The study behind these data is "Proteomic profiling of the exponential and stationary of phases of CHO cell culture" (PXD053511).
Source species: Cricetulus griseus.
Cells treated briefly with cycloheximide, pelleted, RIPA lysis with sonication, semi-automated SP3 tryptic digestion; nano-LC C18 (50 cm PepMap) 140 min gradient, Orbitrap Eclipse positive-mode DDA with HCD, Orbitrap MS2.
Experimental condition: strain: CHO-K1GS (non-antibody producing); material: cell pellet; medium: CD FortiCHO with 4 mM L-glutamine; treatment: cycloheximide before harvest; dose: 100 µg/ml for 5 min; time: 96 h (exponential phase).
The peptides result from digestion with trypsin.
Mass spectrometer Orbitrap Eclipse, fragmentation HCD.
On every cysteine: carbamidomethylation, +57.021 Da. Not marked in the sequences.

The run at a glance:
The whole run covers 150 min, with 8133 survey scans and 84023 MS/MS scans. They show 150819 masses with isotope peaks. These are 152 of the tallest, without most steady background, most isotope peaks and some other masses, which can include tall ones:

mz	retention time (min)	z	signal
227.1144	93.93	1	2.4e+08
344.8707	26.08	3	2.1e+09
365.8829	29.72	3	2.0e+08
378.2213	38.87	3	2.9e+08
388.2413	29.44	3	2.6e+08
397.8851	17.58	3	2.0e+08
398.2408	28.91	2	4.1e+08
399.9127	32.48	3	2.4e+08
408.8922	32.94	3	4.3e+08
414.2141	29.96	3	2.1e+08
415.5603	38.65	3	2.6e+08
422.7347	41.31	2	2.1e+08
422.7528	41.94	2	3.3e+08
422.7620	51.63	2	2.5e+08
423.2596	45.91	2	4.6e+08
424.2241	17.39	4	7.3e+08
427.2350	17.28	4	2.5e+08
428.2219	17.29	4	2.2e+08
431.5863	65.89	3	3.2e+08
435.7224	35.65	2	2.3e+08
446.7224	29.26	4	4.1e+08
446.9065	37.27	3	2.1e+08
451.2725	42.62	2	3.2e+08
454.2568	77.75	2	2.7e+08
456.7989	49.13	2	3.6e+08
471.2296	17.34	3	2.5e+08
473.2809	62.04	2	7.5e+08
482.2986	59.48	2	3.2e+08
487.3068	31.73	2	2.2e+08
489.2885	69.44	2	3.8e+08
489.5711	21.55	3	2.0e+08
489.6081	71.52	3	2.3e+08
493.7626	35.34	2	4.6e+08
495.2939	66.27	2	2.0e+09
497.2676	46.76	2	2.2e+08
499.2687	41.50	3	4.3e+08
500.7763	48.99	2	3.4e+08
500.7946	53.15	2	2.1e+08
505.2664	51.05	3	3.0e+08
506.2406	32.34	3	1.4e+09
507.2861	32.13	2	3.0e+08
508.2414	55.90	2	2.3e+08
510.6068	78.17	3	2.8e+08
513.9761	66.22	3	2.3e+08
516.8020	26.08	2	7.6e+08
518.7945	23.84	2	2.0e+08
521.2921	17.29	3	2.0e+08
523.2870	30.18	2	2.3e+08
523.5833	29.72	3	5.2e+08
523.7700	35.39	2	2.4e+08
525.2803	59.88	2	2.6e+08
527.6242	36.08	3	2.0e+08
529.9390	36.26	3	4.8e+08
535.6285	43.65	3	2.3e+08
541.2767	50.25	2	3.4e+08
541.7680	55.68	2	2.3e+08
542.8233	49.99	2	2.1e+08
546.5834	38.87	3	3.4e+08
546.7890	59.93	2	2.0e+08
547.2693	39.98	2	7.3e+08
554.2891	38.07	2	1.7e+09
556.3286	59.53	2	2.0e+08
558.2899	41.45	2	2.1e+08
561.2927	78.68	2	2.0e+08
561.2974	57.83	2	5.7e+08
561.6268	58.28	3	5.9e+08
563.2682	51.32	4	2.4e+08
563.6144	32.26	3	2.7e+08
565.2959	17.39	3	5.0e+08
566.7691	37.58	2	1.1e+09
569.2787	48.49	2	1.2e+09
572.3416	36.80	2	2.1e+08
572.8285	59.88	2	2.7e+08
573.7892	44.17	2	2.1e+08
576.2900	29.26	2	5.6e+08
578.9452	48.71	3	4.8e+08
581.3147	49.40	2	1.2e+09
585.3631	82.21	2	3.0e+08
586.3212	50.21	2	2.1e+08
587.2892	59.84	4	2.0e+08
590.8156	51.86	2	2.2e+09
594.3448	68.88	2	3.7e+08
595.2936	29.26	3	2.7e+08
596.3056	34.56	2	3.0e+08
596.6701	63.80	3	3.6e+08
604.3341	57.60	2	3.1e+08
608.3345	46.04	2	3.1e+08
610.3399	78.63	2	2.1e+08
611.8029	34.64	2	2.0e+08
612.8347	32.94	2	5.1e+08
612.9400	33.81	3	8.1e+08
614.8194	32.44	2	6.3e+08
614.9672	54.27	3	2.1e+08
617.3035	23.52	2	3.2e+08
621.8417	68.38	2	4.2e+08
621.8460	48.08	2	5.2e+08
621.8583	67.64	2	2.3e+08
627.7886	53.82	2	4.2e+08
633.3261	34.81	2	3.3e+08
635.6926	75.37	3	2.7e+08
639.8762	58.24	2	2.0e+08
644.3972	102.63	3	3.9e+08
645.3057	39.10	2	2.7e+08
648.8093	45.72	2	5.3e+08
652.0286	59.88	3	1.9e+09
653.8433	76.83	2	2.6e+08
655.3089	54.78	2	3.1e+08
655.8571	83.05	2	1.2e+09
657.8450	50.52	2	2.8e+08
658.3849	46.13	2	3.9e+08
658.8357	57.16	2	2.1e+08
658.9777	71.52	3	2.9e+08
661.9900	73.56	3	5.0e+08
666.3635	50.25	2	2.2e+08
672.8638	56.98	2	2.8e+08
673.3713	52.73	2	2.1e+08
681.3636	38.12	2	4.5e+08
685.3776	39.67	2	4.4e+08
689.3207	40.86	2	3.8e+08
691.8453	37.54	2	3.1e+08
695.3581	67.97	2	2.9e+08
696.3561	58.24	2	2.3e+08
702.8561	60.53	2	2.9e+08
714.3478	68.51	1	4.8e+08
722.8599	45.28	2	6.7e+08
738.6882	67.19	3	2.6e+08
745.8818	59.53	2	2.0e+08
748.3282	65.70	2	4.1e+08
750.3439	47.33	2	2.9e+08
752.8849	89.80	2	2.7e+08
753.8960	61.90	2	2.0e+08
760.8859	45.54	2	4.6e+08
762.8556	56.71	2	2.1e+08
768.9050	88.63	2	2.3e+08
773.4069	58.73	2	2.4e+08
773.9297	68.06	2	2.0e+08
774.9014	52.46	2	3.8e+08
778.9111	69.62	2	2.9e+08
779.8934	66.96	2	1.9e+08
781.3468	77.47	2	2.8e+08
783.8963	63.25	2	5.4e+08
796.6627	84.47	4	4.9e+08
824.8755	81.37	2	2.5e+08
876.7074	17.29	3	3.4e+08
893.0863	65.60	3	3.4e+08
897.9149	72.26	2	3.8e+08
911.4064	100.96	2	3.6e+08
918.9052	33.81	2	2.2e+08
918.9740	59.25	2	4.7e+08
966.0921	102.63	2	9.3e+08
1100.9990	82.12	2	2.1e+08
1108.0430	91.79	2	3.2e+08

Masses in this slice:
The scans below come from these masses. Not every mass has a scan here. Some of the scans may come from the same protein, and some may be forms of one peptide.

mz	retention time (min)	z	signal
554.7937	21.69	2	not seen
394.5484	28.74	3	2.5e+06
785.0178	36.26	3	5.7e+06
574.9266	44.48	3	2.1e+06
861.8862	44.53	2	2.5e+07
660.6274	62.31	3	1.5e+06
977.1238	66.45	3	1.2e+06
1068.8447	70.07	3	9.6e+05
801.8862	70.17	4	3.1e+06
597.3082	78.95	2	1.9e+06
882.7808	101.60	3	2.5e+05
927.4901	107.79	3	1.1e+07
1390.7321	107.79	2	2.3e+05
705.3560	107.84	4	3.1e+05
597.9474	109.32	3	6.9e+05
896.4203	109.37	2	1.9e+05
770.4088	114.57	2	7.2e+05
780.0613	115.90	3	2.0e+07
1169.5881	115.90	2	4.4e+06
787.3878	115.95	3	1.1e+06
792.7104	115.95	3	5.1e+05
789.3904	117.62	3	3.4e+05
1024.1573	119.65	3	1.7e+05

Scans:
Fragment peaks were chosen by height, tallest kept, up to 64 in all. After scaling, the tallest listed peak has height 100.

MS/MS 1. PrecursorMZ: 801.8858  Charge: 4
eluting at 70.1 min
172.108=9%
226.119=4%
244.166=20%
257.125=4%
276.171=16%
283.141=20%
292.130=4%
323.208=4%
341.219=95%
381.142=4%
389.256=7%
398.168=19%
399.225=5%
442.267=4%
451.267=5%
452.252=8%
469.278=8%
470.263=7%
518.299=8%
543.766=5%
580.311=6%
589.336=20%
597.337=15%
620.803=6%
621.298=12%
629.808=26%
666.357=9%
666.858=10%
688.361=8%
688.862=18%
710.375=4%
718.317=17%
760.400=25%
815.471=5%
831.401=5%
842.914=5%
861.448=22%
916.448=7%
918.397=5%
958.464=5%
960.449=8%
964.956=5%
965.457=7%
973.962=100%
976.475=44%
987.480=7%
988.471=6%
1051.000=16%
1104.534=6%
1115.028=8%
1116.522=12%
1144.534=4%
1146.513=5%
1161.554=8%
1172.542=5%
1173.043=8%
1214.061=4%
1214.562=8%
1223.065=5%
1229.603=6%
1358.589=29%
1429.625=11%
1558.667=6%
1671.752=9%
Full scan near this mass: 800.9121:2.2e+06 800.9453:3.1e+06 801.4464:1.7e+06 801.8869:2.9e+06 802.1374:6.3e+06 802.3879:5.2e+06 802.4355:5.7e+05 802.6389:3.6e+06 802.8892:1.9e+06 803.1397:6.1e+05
Ion assignments:
- 244.166: y2+
- 341.219: y3+
- 469.278: y4+
- 597.337: y5+
- 760.400: y6+
- 861.448: y7+
- 976.475: y8+
- 1104.534: y9+
- 1161.554: y10+
- 629.808: y11++
- 988.471: y17++
- 276.171: b2+
- 389.256: b3+
- 518.299: b4+
- 589.336: b5+
- 987.480: b9+
- 1116.522: b10+
- 1229.603: b11+
- 842.914: b15++
- 916.448: b16++
- 973.962: b17++
- 1051.000: b19++
- 1115.028: b20++
- 1172.542: b21++
- 1223.065: b22++
- 323.208: y3-H2O+
- 451.267: y4-H2O+
- 452.252: y4-NH3+
- 580.311: y5-NH3+
- 958.464: y8-H2O+
- 543.766: y9-H2O++
- 1144.534: y10-NH3+
- 620.803: y11-H2O++
- 621.298: y11-NH3++
- 964.956: b17-H2O++
- 965.457: b17-NH3++
- 1214.061: b22-H2O++
- 1214.562: b22-NH3++
- 226.119: int. QP
- 257.125: int. QQ
- 283.141: int. PGQ
- 292.130: int. YQ
- 398.168: int. DPGQ
- 442.267: int. KLEA
- 718.317: int. PRSDFD
- 1173.043: b21++ 13C
Possible sequences:
1. FKLEAPDADELPRSDFDPGQDTYQQPPK 0.99

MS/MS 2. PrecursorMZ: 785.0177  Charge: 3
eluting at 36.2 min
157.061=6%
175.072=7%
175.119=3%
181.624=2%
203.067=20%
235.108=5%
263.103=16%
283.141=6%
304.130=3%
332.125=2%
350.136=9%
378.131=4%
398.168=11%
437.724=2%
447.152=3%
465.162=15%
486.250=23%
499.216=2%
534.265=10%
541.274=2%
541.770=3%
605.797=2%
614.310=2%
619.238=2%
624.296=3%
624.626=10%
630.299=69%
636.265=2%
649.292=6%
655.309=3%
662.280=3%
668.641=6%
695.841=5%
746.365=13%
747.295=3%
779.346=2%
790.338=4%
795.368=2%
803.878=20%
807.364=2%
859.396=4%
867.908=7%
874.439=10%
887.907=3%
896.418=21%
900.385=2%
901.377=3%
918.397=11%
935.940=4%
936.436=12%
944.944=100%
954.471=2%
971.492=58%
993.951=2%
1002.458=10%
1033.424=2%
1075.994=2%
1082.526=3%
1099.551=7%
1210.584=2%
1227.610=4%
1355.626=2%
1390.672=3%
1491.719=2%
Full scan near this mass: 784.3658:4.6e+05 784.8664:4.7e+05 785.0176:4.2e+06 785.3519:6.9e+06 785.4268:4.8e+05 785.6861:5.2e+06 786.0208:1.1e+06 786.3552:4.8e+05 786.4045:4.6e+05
Ion assignments:
- 175.119: y1+
- 534.265: y5+
- 649.292: y6+
- 874.439: y8+
- 437.724: y8++
- 971.492: y9+
- 486.250: y9++
- 1099.551: y10+
- 1227.610: y11+
- 614.310: y11++
- 1390.672: y12+
- 695.841: y12++
- 1491.719: y13+
- 746.365: y13++
- 803.878: y14++
- 867.908: y15++
- 896.418: y16++
- 944.944: y17++
- 1002.458: y18++
- 668.641: y18+++
- 1075.994: y19++
- 203.067: b2+
- 350.136: b3+
- 465.162: b4+
- 619.238: b6+
- 747.295: b7+
- 954.471: y9-NH3+
- 1082.526: y10-NH3+
- 541.274: y10-H2O++
- 541.770: y10-NH3++
- 1210.584: y11-NH3+
- 605.797: y11-NH3++
- 795.368: y14-NH3++
- 859.396: y15-NH3++
- 887.907: y16-NH3++
- 935.940: y17-H2O++
- 936.436: y17-NH3++
- 993.951: y18-NH3++
- 332.125: b3-H2O+
- 447.152: b4-H2O+
- 175.072: a2+
- 779.346: precursor-NH3+++
- 235.108: int. DF-CO
- 263.103: int. DF
- 283.141: int. PGQ
- 378.131: int. DFD
- 398.168: int. DPGQ
- 499.216: int. PGQDT
- 662.280: int. PGQDTY
Possible sequences:
1. SDFDPGQDTYQQPPKDSSGQR 0.99

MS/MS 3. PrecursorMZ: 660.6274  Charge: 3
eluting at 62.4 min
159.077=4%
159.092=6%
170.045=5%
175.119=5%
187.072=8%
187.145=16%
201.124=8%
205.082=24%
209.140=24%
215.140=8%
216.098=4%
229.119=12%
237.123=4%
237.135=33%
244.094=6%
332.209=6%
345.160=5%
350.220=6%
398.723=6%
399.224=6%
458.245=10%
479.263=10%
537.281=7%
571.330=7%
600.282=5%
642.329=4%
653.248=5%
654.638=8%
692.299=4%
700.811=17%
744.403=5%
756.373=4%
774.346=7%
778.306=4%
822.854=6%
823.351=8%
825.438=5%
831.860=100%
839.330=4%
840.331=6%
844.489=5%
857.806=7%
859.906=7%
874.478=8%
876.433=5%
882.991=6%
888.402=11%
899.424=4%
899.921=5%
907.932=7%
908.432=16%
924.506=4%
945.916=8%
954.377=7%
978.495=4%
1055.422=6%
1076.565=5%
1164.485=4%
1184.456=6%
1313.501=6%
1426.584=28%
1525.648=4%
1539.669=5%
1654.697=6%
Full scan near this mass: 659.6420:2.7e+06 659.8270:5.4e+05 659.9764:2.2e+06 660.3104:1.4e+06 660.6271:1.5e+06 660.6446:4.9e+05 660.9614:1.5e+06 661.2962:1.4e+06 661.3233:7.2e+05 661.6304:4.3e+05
Ion assignments:
- 205.082: y2+
- 237.135: b2+
- 350.220: b3+
- 479.263: b4+
- 642.329: b5+
- 756.373: b6+
- 700.811: b11++
- 774.346: b12++
- 831.860: b13++
- 888.402: b14++
- 945.916: b15++
- 187.072: y2-H2O+
- 332.209: b3-H2O+
- 692.299: b11-NH3++
- 822.854: b13-H2O++
- 823.351: b13-NH3++
- 209.140: a2+
- 201.124: int. DL-CO
- 216.098: int. NE-CO
- 229.119: int. DL
- 244.094: int. NE
Possible sequences:
1. HVLEYNEERDDFDLDA 0.99

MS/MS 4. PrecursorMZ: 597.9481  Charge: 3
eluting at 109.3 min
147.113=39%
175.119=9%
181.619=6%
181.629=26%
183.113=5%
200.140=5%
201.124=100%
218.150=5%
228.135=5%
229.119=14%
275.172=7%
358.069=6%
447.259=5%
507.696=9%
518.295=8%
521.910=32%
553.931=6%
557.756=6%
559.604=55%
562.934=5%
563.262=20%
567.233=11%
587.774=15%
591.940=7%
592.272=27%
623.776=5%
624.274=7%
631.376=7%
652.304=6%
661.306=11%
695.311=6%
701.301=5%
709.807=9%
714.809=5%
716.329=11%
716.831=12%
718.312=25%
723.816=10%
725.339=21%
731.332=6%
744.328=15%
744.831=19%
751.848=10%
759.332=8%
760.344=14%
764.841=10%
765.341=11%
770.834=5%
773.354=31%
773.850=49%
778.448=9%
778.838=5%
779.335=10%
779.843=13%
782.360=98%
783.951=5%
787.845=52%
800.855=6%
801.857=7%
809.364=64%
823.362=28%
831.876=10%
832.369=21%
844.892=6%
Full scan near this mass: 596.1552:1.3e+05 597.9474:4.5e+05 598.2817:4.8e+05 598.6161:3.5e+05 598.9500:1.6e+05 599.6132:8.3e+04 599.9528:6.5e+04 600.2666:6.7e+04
Ion assignments:
- 147.113: y1+
- 218.150: y2+
- 275.172: y3+
- 447.259: y5+
- 518.295: y6+
- 631.376: y7+
- 778.448: y8+
- 661.306: y12++
- 725.339: y13++
- 782.360: y14++
- 521.910: y14+++
- 559.604: y15+++
- 229.119: b2+
- 200.140: y2-H2O+
- 652.304: y12-H2O++
- 716.329: y13-H2O++
- 716.831: y13-NH3++
- 773.354: y14-H2O++
- 773.850: y14-NH3++
- 201.124: a2+
- 591.940: precursor-H2O+++
- 592.272: precursor-NH3+++
- 228.135: int. IN
Possible sequences:
1. DINQEVYNFLATAGAK + a calcium ion in place of two protons (+37.947 Da) (site open) 0.90

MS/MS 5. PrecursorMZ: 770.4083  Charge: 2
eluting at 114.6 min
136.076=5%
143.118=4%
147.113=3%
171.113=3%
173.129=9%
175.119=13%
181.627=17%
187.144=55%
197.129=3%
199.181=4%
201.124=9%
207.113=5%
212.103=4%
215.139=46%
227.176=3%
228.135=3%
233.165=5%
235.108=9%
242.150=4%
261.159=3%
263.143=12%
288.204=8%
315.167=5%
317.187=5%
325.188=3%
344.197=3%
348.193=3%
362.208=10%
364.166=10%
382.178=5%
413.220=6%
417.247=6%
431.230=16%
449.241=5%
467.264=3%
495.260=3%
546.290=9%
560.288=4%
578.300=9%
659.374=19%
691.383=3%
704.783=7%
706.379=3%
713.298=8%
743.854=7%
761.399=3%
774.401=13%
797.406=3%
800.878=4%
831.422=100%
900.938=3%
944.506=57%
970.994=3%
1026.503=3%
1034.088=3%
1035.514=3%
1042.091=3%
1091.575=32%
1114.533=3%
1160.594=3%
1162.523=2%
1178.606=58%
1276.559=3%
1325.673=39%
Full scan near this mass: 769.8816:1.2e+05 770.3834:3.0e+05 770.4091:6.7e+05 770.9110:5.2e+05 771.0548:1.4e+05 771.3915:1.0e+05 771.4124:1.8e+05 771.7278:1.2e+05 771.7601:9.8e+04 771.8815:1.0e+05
Ion assignments:
- 175.119: y1+
- 288.204: y2+
- 417.247: y3+
- 546.290: y4+
- 659.374: y5+
- 774.401: y6+
- 831.422: y7+
- 944.506: y8+
- 1091.575: y9+
- 1178.606: y10+
- 1325.673: y11+
- 215.139: b2+
- 362.208: b3+
- 449.241: b4+
- 1160.594: y10-H2O+
- 197.129: b2-H2O+
- 344.197: b3-H2O+
- 431.230: b4-H2O+
- 578.300: b5-H2O+
- 691.383: b6-H2O+
- 187.144: a2+
- 761.399: precursor-H2O++
- 143.118: int. LG-CO
- 171.113: int. LG
- 207.113: int. FS-CO
- 233.165: int. LF-CO
- 235.108: int. FS
- 261.159: int. LF
- 348.193: int. LFS
- 364.166: int. FSF-H2O
- 382.178: int. FSF
- 495.260: int. LFSF
Possible sequences:
1. TLFSFLGDIEELR 0.99

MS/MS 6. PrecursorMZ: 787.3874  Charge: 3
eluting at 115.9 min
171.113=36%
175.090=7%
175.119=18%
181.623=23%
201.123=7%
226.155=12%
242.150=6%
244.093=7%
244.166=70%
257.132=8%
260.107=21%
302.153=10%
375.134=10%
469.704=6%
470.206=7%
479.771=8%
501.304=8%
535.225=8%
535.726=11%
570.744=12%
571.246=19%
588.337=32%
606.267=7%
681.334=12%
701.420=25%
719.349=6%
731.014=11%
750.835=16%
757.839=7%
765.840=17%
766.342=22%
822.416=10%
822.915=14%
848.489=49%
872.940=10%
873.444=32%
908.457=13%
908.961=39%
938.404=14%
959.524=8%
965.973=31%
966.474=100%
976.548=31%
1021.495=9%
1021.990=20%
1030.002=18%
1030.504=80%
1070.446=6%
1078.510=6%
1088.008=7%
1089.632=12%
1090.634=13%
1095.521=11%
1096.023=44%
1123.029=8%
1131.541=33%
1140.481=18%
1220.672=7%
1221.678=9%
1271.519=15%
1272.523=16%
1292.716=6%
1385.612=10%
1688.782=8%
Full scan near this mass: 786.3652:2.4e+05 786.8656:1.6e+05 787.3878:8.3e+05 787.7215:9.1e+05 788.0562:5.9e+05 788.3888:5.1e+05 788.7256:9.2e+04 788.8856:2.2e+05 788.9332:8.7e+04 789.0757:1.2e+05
Ion assignments: no assignments
Possible sequences: no peptide assigned

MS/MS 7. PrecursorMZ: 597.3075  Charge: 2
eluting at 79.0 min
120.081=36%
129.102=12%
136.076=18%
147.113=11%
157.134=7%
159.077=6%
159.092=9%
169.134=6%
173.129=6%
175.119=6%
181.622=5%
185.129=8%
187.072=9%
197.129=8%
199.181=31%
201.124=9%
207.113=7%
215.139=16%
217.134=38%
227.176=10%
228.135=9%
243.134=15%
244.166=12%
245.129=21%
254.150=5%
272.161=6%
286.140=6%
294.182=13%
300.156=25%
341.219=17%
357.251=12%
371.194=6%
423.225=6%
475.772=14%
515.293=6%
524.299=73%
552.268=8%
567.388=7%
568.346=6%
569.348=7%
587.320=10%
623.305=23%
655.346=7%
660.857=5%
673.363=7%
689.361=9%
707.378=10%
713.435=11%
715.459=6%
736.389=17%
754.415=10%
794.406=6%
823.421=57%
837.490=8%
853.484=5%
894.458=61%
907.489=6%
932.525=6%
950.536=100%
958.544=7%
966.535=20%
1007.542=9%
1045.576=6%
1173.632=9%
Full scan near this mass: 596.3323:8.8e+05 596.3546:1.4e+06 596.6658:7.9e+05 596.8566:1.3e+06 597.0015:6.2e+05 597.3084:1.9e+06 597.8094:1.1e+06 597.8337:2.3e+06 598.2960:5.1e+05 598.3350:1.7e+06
Ion assignments:
- 147.113: y1+
- 294.182: y2+
- 423.225: y3+
- 552.268: y4+
- 623.305: y5+
- 736.389: y6+
- 823.421: y7+
- 894.458: y8+
- 1007.542: y9+
- 187.072: b2+
- 300.156: b3+
- 371.194: b4+
- 129.102: y1-H2O+
- 159.077: a2+
- 272.161: a3+
- 120.081: imm(F)
Possible sequences:
1. ADIASLAEEFK 0.99
Further peaks fit a co-eluting peptide: FPPVVFYTPK, 2+, precursor 597.83. Ions: y2+ 244.166, b2+ 245.129, y5+ 655.346, y6+ 754.415, y7+ 853.484, y8+ 950.536

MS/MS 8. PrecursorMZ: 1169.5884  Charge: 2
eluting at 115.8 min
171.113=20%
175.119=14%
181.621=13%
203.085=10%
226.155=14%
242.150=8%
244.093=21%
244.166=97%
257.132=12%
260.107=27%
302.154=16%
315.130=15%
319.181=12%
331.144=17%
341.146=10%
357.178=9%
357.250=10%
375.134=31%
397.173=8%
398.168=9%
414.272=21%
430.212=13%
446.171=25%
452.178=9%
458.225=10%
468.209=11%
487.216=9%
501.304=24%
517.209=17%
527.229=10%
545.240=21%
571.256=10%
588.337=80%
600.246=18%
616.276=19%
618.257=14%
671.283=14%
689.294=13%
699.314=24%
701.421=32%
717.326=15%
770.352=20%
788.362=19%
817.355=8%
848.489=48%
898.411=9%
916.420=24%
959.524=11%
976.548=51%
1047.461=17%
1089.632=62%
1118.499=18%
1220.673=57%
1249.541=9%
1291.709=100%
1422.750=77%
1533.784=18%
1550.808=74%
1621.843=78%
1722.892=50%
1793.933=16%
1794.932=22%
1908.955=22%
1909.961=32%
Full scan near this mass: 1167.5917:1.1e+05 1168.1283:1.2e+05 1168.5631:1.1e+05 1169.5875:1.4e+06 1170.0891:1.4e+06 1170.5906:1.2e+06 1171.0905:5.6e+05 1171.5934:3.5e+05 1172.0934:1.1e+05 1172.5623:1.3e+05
Ion assignments:
- 244.166: y2+
- 357.250: y3+
- 414.272: y4+
- 501.304: y5+
- 588.337: y6+
- 701.421: y7+
- 848.489: y8+
- 976.548: y9+
- 1089.632: y10+
- 1220.673: y11+
- 1291.709: y12+
- 1422.750: y13+
- 1550.808: y14+
- 1621.843: y15+
- 1722.892: y16+
- 1793.933: y17+
- 1908.955: y18+
- 171.113: b2+
- 302.154: b3+
- 430.212: b4+
- 545.240: b5+
- 616.276: b6+
- 717.326: b7+
- 788.362: b8+
- 916.420: b9+
- 1047.461: b10+
- 1118.499: b11+
- 1249.541: b12+
- 226.155: y2-H2O+
- 959.524: y9-NH3+
- 1533.784: y14-NH3+
- 527.229: b5-H2O+
- 699.314: b7-H2O+
- 770.352: b8-H2O+
- 898.411: b9-H2O+
- 203.085: int. AM
- 242.150: int. LQ
- 244.093: int. QD
- 260.107: int. MQ
- 315.130: int. QDA
- 331.144: int. AMQ
- 375.134: int. MQD
- 446.171: int. AMQD
- 1794.932: y17+ 13C
- 1909.961: y18+ 13C
Possible sequences:
1. VAMQDATAQMAMLQFISSGLPK 0.99

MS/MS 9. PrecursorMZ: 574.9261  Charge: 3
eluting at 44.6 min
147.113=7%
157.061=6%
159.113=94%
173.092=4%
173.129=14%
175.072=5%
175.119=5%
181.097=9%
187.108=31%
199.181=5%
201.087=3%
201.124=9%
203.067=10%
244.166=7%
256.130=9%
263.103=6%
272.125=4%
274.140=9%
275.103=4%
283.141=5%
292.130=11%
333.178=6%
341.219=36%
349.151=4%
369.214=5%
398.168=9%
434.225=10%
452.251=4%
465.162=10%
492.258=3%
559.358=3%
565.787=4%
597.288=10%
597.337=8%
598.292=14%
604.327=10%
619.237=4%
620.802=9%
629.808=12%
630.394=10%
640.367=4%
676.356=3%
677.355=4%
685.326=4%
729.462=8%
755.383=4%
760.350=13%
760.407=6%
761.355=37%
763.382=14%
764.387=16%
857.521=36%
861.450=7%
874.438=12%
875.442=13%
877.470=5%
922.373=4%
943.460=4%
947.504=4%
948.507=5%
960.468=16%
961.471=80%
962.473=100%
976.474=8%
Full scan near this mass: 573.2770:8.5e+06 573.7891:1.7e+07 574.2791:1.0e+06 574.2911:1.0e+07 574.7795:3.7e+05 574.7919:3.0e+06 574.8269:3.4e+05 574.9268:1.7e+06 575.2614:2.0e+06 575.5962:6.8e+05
Relative to scan 2, the neutral mass is about 630.27 Da lighter. The peaks in common include that scan's b2+, b4+ and b6+. Moved by the same mass: that scan's y8+ to 244.166 (y2+ here), y9+ to 341.219 (y3+ here), y11+ to 597.337 (y5+ here), y12+ to 760.407 (y6+ here), y13+ to 861.450 (y7+ here).
Ion assignments:
- 147.113: y1+
- 244.166: y2+
- 341.219: y3+
- 597.337: y5+
- 760.407: y6+
- 861.450: y7+
- 976.474: y8+
- 629.808: y11++
- 203.067: b2+
- 465.162: b4+
- 619.237: b6+
- 452.251: y4-NH3+
- 620.802: y11-H2O++
- 175.072: a2+
Possible sequences:
1. SDFDPGQDTYQQPPK 0.99
Further peaks fit a co-eluting peptide: SVSLYYTGEK, 2+, precursor 573.79. Ions: b2+ 187.108, b3+ 274.140, y3+ 333.178, y4+ 434.225, y5+ 597.288, y6+ 760.350, y8+ 960.468

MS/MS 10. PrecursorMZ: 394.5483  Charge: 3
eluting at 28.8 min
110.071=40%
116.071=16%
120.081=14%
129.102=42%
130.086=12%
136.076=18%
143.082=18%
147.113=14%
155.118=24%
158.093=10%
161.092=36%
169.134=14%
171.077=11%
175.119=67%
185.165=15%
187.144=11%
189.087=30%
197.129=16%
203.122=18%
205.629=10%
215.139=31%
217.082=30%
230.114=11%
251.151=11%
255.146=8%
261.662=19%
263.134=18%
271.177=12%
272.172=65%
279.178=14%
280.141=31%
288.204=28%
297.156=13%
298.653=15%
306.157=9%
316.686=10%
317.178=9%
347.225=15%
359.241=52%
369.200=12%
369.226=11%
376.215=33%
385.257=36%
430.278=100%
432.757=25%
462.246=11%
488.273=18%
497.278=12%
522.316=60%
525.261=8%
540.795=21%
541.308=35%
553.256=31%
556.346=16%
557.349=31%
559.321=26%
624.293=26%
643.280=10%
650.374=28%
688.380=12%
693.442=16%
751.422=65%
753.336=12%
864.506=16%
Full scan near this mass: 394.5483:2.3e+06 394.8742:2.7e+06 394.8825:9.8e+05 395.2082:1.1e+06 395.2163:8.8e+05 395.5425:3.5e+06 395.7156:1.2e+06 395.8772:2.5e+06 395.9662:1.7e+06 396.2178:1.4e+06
Ion assignments:
- 175.119: y1+
- 272.172: y2+
- 385.257: y3+
- 522.316: y4+
- 261.662: y4++
- 650.374: y5+
- 751.422: y6+
- 376.215: y6++
- 864.506: y7+
- 432.757: y7++
- 497.278: y8++
- 540.795: y9++
- 189.087: b2+
- 158.093: y1-NH3+
- 255.146: y2-NH3+
- 317.178: y5-NH3++
- 488.273: y8-H2O++
- 171.077: b2-H2O+
- 161.092: a2+
- 187.144: int. IT-CO
- 197.129: int. IT-H2O
- 215.139: int. IT
- 217.082: int. SE
- 230.114: int. TQ
- 251.151: int. HL
- 110.071: imm(H)
Possible sequences:
1. TSEITQHLPR 0.99
Further peaks fit a co-eluting peptide: AAHLCAEAALR, 3+, precursor 394.87. Ions: b2+ 143.082, b3+ 280.141, y2+ 288.204, y3+ 359.241, y4+ 430.278, b5+ 553.256, y5+ 559.321, b6+ 624.293, b7+ 753.336

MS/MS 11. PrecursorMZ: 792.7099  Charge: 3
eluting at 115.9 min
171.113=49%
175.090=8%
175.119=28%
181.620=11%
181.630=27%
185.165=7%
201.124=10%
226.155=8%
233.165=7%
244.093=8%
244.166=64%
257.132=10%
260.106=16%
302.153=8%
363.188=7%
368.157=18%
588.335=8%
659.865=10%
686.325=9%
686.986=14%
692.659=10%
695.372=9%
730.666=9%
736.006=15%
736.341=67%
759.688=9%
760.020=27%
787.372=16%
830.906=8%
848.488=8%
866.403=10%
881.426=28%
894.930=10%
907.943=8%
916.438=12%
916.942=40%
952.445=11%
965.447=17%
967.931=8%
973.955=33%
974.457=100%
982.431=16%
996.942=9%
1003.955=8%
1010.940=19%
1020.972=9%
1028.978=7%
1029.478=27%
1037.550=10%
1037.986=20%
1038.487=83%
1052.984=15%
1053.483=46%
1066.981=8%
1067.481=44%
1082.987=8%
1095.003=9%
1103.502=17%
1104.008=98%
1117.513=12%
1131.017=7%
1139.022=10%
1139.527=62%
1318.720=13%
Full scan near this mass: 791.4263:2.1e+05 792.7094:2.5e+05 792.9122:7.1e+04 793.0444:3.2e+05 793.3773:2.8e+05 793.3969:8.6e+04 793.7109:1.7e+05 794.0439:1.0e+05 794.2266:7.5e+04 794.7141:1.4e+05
Ion assignments:
- 244.166: y2+
- 588.335: y6+
- 848.488: y8+
- 973.955: y18++
- 1037.986: y19++
- 1103.502: y20++
- 736.006: y20+++
- 1139.022: y21++
- 759.688: y21+++
- 171.113: b2+
- 302.153: b3+
- 226.155: y2-H2O+
- 965.447: y18-NH3++
- 1028.978: y19-H2O++
- 1029.478: y19-NH3++
Possible sequences:
1. VAMQDATAQMAMLQFISSGLPK + a calcium ion in place of two protons (+37.947 Da) (site open) 0.40
2. other 0.60

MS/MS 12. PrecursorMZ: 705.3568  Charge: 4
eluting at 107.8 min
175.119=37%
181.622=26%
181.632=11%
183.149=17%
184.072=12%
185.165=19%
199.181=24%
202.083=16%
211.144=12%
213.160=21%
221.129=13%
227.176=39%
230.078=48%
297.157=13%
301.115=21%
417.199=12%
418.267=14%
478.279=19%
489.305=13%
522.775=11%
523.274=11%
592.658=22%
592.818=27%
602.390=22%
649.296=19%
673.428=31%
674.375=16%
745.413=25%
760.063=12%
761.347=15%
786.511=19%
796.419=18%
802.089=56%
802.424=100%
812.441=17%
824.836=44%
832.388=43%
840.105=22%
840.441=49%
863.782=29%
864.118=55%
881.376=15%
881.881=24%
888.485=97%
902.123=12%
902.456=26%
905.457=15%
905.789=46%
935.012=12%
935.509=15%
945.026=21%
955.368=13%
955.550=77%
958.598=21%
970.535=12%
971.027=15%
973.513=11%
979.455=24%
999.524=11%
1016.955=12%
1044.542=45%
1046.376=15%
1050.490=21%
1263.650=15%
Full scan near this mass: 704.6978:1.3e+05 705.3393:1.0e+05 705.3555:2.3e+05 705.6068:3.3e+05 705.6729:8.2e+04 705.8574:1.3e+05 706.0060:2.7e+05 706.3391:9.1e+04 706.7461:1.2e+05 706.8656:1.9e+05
Ion assignments:
- 418.267: y4+
- 489.305: y5+
- 602.390: y6+
- 673.428: y7+
- 786.511: y8+
- 958.598: y10+
- 935.012: y18++
- 970.535: y19++
- 802.089: y23+++
- 840.105: y24+++
- 863.782: y25+++
- 902.123: y26+++
- 230.078: b2+
- 301.115: b3+
- 649.296: b12++
- 824.836: b15++
- 881.376: b16++
- 1016.955: b19++
- 202.083: a2+
- 802.424: y23+++ 13C
- 840.441: y24+++ 13C
- 864.118: y25+++ 13C
- 881.881: b16++ 13C
- 902.456: y26+++ 13C
- 935.509: y18++ 13C
Possible sequences:
1. NDANPETHAFVTSPEIVTALAIAGTLK with a calcium ion in place of two protons (+37.947 Da) (unlocalised) 0.90

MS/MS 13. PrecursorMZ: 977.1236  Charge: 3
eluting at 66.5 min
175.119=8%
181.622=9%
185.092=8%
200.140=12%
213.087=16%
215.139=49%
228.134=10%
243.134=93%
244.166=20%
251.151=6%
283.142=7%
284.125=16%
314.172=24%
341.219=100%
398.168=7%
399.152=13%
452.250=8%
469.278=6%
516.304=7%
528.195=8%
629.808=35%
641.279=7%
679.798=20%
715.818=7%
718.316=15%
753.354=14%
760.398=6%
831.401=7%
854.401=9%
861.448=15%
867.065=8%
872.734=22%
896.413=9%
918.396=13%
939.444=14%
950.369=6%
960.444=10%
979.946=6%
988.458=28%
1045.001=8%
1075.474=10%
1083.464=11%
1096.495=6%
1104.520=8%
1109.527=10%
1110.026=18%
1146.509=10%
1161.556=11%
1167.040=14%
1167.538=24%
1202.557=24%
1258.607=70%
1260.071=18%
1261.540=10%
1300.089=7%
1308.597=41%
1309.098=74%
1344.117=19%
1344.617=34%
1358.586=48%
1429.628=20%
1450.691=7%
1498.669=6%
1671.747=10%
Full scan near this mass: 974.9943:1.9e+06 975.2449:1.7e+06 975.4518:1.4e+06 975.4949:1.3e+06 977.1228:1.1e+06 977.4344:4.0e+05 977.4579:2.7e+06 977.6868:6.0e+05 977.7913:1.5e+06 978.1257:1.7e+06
Against scan 1, this peptide measures about 275.17 Da lighter. Shared peaks include that scan's y2+, y3+, y4+, y6+, y7+, y10+, y11++ and y17++. Moved by the same mass: that scan's b4+ to 243.134 (b2+ here), b5+ to 314.172 (b3+ here).
Ion assignments:
- 244.166: y2+
- 341.219: y3+
- 469.278: y4+
- 760.398: y6+
- 861.448: y7+
- 1161.556: y10+
- 1258.607: y11+
- 629.808: y11++
- 988.458: y17++
- 1045.001: y18++
- 1109.527: y19++
- 1167.040: y20++
- 1202.557: y21++
- 1260.071: y22++
- 1308.597: y23++
- 872.734: y23+++
- 1344.117: y24++
- 896.413: y24+++
- 243.134: b2+
- 314.172: b3+
- 1671.747: b15+
- 452.250: y4-NH3+
- 979.946: y17-NH3++
- 1300.089: y23-NH3++
- 215.139: a2+
- 185.092: int. PD-CO
- 213.087: int. PD
- 283.142: int. PGQ
- 284.125: int. APD
- 398.168: int. DPGQ
- 399.152: int. PDAD
- 528.195: int. PDADE
- 641.279: int. PDADEL
- 718.316: int. PRSDFD
- 1110.026: y19++ 13C
- 1167.538: y20++ 13C
- 1309.098: y23++ 13C
- 1344.617: y24++ 13C
Possible sequences:
1. LEAPDADELPRSDFDPGQDTYQQPPK 0.99

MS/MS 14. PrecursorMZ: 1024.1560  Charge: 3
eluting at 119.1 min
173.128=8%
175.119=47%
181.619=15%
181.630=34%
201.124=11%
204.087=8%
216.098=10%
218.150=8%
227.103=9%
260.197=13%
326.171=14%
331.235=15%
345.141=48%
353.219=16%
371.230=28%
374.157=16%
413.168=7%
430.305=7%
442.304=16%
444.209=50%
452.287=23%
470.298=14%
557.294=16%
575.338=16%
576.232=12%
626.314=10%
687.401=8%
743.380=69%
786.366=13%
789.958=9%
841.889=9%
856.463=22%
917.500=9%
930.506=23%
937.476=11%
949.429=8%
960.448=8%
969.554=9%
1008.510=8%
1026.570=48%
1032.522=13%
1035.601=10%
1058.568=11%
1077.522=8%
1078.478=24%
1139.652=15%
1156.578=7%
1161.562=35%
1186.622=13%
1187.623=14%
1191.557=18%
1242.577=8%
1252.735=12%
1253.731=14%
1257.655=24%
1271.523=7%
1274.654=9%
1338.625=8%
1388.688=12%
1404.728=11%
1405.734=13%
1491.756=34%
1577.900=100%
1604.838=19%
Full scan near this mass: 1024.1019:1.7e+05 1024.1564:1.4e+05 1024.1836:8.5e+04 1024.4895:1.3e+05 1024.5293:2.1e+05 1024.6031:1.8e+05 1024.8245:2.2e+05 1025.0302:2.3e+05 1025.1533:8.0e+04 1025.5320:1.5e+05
Ion assignments:
- 260.197: y2+
- 575.338: y5+
- 917.500: y8+
- 1032.522: y9+
- 1161.562: y10+
- 1274.654: y11+
- 1388.688: y12+
- 576.232: b5+
- 786.366: b7+
- 949.429: b8+
- 1078.478: b9+
- 1191.557: b10+
- 1338.625: b11+
- 470.298: y4-H2O+
Possible sequences:
1. YPDEAPLYEIFSQENLEDNDISDILK 0.99

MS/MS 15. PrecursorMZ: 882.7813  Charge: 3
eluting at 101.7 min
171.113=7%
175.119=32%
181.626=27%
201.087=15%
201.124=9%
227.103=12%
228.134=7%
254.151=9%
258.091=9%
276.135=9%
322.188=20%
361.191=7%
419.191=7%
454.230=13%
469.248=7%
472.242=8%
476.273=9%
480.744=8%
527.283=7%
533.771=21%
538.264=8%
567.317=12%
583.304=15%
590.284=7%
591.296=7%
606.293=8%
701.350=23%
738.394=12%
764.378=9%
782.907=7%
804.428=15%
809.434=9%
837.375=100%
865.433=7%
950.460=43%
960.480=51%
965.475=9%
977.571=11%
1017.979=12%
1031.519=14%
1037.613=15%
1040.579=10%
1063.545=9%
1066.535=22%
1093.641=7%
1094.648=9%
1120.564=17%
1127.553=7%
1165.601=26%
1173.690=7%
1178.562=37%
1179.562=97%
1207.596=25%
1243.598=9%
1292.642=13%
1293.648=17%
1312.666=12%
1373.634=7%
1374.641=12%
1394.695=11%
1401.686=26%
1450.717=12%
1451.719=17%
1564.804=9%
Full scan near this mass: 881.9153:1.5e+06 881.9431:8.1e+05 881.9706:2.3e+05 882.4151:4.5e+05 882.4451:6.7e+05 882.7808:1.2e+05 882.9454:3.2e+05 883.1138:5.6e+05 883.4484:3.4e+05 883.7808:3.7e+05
Ion assignments:
- 960.480: y9+
- 480.744: y9++
- 1031.519: y10+
- 1401.686: y13+
- 701.350: y13++
- 201.124: b2+
- 606.293: b6+
Possible sequences:
1. SLNFGSLPGTVTAPCLAPTGVSWADK 0.60
2. other 0.40
Further peaks fit a co-eluting peptide: HPFASVVAQEVFQSGIIPSDTDFR, 3+, precursor 883.11. Ions: y1+ 175.119, y2+ 322.188, y4+ 538.264, b7+ 738.394, b8+ 809.434, y7+ 837.375, y8+ 950.460, y9+ 1063.545, b10+ 1066.535, y10+ 1120.564, b11+ 1165.601, y11+ 1207.596, b12+ 1312.666

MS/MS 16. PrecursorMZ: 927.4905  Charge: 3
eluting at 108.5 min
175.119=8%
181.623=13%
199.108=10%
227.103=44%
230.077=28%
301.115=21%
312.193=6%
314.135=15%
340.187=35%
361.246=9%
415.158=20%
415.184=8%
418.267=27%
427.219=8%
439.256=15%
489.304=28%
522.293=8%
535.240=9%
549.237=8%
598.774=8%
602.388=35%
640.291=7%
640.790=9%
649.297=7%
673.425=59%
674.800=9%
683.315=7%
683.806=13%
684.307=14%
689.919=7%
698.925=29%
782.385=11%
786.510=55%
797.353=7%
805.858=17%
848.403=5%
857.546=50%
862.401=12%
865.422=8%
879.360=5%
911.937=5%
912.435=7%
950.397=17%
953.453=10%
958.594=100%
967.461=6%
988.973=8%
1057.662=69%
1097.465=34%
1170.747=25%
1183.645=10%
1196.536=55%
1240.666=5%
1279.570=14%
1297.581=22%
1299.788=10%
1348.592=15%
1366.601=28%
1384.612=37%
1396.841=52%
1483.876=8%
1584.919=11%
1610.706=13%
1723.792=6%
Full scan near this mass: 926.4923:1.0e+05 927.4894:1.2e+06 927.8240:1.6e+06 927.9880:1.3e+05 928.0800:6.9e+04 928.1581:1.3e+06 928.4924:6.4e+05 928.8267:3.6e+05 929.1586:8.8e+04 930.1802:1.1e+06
Against scan 12, the neutral mass is about 37.95 Da lighter. The peaks in common include that scan's b3+, b12++, y4+, y5+, y6+, y7+, y8+ and y10+. Moved by the same mass, divided by the ion's charge: that scan's b15++ to 805.858, b16++ to 862.401.
Ion assignments:
- 361.246: y3+
- 418.267: y4+
- 489.304: y5+
- 602.388: y6+
- 673.425: y7+
- 786.510: y8+
- 857.546: y9+
- 958.594: y10+
- 1057.662: y11+
- 1170.747: y12+
- 1299.788: y13+
- 1396.841: y14+
- 698.925: y14++
- 1483.876: y15+
- 1584.919: y16+
- 1183.645: y23++
- 1240.666: y24++
- 230.077: b2+
- 301.115: b3+
- 415.158: b4+
- 879.360: b8+
- 950.397: b9+
- 1097.465: b10+
- 549.237: b10++
- 1196.536: b11+
- 598.774: b11++
- 1297.581: b12+
- 649.297: b12++
- 1384.612: b13+
- 1610.706: b15+
- 805.858: b15++
- 1723.792: b16+
- 862.401: b16++
- 911.937: b17++
- 689.919: y14-H2O++
- 1279.570: b12-H2O+
- 640.291: b12-H2O++
- 1366.601: b13-H2O+
- 683.806: b13-H2O++
- 953.453: b18-H2O++
- 988.973: b19-H2O++
- 199.108: int. PE-CO
- 227.103: int. PE
- 314.135: int. SPE
- 340.187: int. PEI
- 415.184: int. TSPE
- 427.219: int. SPEI
- 439.256: int. PEIV
- 683.315: int. PETHAF
- 640.790: b12-H2O++ 13C
- 684.307: b13-H2O++ 13C
- 912.435: b17++ 13C
Possible sequences:
1. NDANPETHAFVTSPEIVTALAIAGTLK 0.99

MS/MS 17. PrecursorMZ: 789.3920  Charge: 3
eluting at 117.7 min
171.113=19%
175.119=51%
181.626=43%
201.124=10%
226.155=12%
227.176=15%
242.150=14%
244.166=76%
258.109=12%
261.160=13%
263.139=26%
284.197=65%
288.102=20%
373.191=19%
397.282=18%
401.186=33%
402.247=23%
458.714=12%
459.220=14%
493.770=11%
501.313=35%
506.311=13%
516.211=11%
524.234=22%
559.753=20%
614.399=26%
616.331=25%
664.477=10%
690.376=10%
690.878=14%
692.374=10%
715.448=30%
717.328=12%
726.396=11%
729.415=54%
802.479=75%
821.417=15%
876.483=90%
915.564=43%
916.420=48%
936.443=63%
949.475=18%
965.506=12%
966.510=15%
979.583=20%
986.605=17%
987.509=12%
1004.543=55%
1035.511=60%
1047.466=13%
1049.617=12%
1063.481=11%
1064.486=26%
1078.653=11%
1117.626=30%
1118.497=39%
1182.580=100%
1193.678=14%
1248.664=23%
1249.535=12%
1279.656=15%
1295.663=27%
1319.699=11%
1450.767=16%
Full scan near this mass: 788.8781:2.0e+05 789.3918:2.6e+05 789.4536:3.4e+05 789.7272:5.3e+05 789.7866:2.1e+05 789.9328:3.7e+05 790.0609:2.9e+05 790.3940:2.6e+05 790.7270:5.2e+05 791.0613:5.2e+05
Compared with scan 8, the neutral mass is about 27.99 Da heavier. The peaks in common include scan 8's b2+, b7+, b9+, b10+, b11+, b12+ and y2+. Shifted by that mass: scan 8's y6+ to 616.331, y7+ to 729.415, y8+ to 876.483, y9+ to 1004.543, y10+ to 1117.626.
Ion assignments:
- 244.166: y2+
- 616.331: y6+
- 729.415: y7+
- 876.483: y8+
- 1004.543: y9+
- 1117.626: y10+
- 1248.664: y11+
- 1319.699: y12+
- 171.113: b2+
- 717.328: b7+
- 916.420: b9+
- 1047.466: b10+
- 1118.497: b11+
- 1249.535: b12+
- 226.155: y2-H2O+
- 242.150: y5-H2O++
- 987.509: y9-NH3+
- 493.770: y9-H2O++
- 373.191: int. MLQ
Possible sequences:
1. VAMQDATAQMAMLQFIS[+27.9949]SGLPK 0.80
2. VAMQDATAQMAMLQFISS[+27.9949]GLPK 0.05
Localization is not certain.

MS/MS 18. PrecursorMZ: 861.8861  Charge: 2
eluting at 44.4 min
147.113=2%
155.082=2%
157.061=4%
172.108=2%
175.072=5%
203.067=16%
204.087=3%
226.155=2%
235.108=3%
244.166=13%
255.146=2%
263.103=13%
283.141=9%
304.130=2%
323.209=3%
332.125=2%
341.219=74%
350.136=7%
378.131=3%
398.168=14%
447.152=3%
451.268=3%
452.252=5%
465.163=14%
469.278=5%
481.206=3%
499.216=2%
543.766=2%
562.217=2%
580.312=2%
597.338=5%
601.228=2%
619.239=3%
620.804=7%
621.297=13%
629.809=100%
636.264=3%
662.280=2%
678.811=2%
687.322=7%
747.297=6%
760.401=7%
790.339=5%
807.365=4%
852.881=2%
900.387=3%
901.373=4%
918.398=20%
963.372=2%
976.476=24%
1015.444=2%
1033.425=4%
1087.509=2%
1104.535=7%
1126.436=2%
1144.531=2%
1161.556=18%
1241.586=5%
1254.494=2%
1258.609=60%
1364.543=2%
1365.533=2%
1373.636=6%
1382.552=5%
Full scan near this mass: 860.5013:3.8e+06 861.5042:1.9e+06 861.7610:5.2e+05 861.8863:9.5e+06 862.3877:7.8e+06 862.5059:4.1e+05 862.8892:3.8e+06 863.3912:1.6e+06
The same neutral mass as scan 9, in a different charge state and at about the same time. The peaks in common include that scan's b6+, y1+, y2+, y3+, y5+, y6+, y8+ and y11++.
Ion assignments:
- 147.113: y1+
- 244.166: y2+
- 341.219: y3+
- 469.278: y4+
- 597.338: y5+
- 760.401: y6+
- 976.476: y8+
- 1104.535: y9+
- 1161.556: y10+
- 1258.609: y11+
- 629.809: y11++
- 1373.636: y12+
- 687.322: y12++
- 203.067: b2+
- 350.136: b3+
- 465.163: b4+
- 562.217: b5+
- 619.239: b6+
- 747.297: b7+
- 963.372: b9+
- 1126.436: b10+
- 1254.494: b11+
- 1382.552: b12+
- 226.155: y2-H2O+
- 323.209: y3-H2O+
- 451.268: y4-H2O+
- 452.252: y4-NH3+
- 580.312: y5-NH3+
- 1087.509: y9-NH3+
- 543.766: y9-H2O++
- 1144.531: y10-NH3+
- 1241.586: y11-NH3+
- 620.804: y11-H2O++
- 621.297: y11-NH3++
- 678.811: y12-NH3++
- 332.125: b3-H2O+
- 447.152: b4-H2O+
- 601.228: b6-H2O+
- 1364.543: b12-H2O+
- 1365.533: b12-NH3+
- 175.072: a2+
- 852.881: precursor-H2O++
- 155.082: int. PG
- 235.108: int. DF-CO
- 263.103: int. DF
- 283.141: int. PGQ
- 378.131: int. DFD
- 398.168: int. DPGQ
- 499.216: int. PGQDT
- 662.280: int. PGQDTY
Possible sequences:
1. SDFDPGQDTYQQPPK 0.99

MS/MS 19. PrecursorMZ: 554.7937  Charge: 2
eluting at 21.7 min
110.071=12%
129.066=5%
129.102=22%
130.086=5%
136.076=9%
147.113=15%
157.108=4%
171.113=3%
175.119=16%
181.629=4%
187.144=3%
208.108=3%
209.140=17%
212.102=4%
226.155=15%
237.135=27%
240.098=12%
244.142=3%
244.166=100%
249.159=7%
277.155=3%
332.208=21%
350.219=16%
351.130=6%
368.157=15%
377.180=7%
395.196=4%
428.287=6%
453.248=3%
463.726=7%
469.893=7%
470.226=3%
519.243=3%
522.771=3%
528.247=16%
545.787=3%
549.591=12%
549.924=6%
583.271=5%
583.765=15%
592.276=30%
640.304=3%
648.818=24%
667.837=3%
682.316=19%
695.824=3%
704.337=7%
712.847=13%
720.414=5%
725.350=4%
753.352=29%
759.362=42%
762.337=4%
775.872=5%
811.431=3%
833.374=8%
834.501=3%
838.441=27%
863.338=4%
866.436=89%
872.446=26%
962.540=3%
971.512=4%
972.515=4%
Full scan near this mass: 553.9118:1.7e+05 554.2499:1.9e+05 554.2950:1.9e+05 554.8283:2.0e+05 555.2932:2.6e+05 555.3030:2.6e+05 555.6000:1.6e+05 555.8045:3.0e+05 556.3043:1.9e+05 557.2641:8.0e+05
Ion assignments:
- 175.119: y1+
- 759.362: y7+
- 872.446: y8+
- 971.512: y9+
- 237.135: b2+
- 350.219: b3+
- 157.108: y1-H2O+
- 332.208: b3-H2O+
- 209.140: a2+
- 545.787: precursor-H2O++
- 470.226: int. PSPST
- 110.071: imm(H)
- 972.515: y9+ 13C
Possible sequences:
1. HVIPSPSTDR 0.90
Further peaks fit a co-eluting peptide: RSPPEDAIPK, 2+, precursor 555.30. Ions: y1+ 147.113, b2+ 244.142, y2+ 244.166, y4+ 428.287, b6+ 682.316, b7+ 753.352, b8+ 866.436

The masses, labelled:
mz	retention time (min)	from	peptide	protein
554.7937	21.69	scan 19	HVIPSPSTDR	Scaper
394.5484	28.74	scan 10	TSEITQHLPR	Ptpn9
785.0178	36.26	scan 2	SDFDPGQDTYQQPPKDSSGQR	Aco2
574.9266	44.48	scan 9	SDFDPGQDTYQQPPK	Aco2
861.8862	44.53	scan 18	SDFDPGQDTYQQPPK	Aco2
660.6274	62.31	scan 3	HVLEYNEERDDFDLDA	Imp3
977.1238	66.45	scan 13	LEAPDADELPRSDFDPGQDTYQQPPK	Aco2
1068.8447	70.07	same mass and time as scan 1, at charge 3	FKLEAPDADELPRSDFDPGQDTYQQPPK	Aco2
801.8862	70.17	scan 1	FKLEAPDADELPRSDFDPGQDTYQQPPK	Aco2
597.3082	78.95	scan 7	ADIASLAEEFK	Aco2
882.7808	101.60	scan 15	SLNFGSLPGTVTAPCLAPTGVSWADK (uncertain)	Scaper, if the peptide is right
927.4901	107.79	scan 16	NDANPETHAFVTSPEIVTALAIAGTLK	Aco2
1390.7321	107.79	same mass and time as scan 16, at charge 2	NDANPETHAFVTSPEIVTALAIAGTLK	Aco2
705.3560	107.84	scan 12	NDANPETHAFVTSPEIVTALAIAGTLK, carrying a calcium ion in place of two protons (+37.947 Da) at an undetermined site	Aco2
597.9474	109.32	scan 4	DINQEVYNFLATAGAK with a calcium ion in place of two protons (+37.947 Da); the site is not settled	Aco2
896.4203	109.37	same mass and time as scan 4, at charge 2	DINQEVYNFLATAGAK and a calcium ion in place of two protons (+37.947 Da), position not fixed by the fragments	Aco2
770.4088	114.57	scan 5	TLFSFLGDIEELR	Srek1
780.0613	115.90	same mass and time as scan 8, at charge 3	VAMQDATAQMAMLQFISSGLPK	Aco2
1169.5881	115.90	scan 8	VAMQDATAQMAMLQFISSGLPK	Aco2
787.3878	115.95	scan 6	unknown	-
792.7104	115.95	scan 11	VAMQDATAQMAMLQFISSGLPK plus a calcium ion in place of two protons (+37.947 Da), site not determined (only a guess)	Aco2, if the peptide is right
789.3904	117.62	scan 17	VAMQDATAQMAMLQFIS[+27.9949]SGLPK (site uncertain)	Aco2
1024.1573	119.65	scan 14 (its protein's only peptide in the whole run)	YPDEAPLYEIFSQENLEDNDISDILK	Rwdd1 (rests on one peptide)

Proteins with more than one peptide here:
- Scans 1, 2, 4, 7, 8, 9, 12, 13, 16, 17 and 18: 8 peptides of Aconitate hydratase, mitochondrial (Aco2, A0A8C2QP39). These scans cover residues 104-125, 153-168, 321-331, 488-514 and 530-563 of its 788 residues. Scan 11 may belong here too.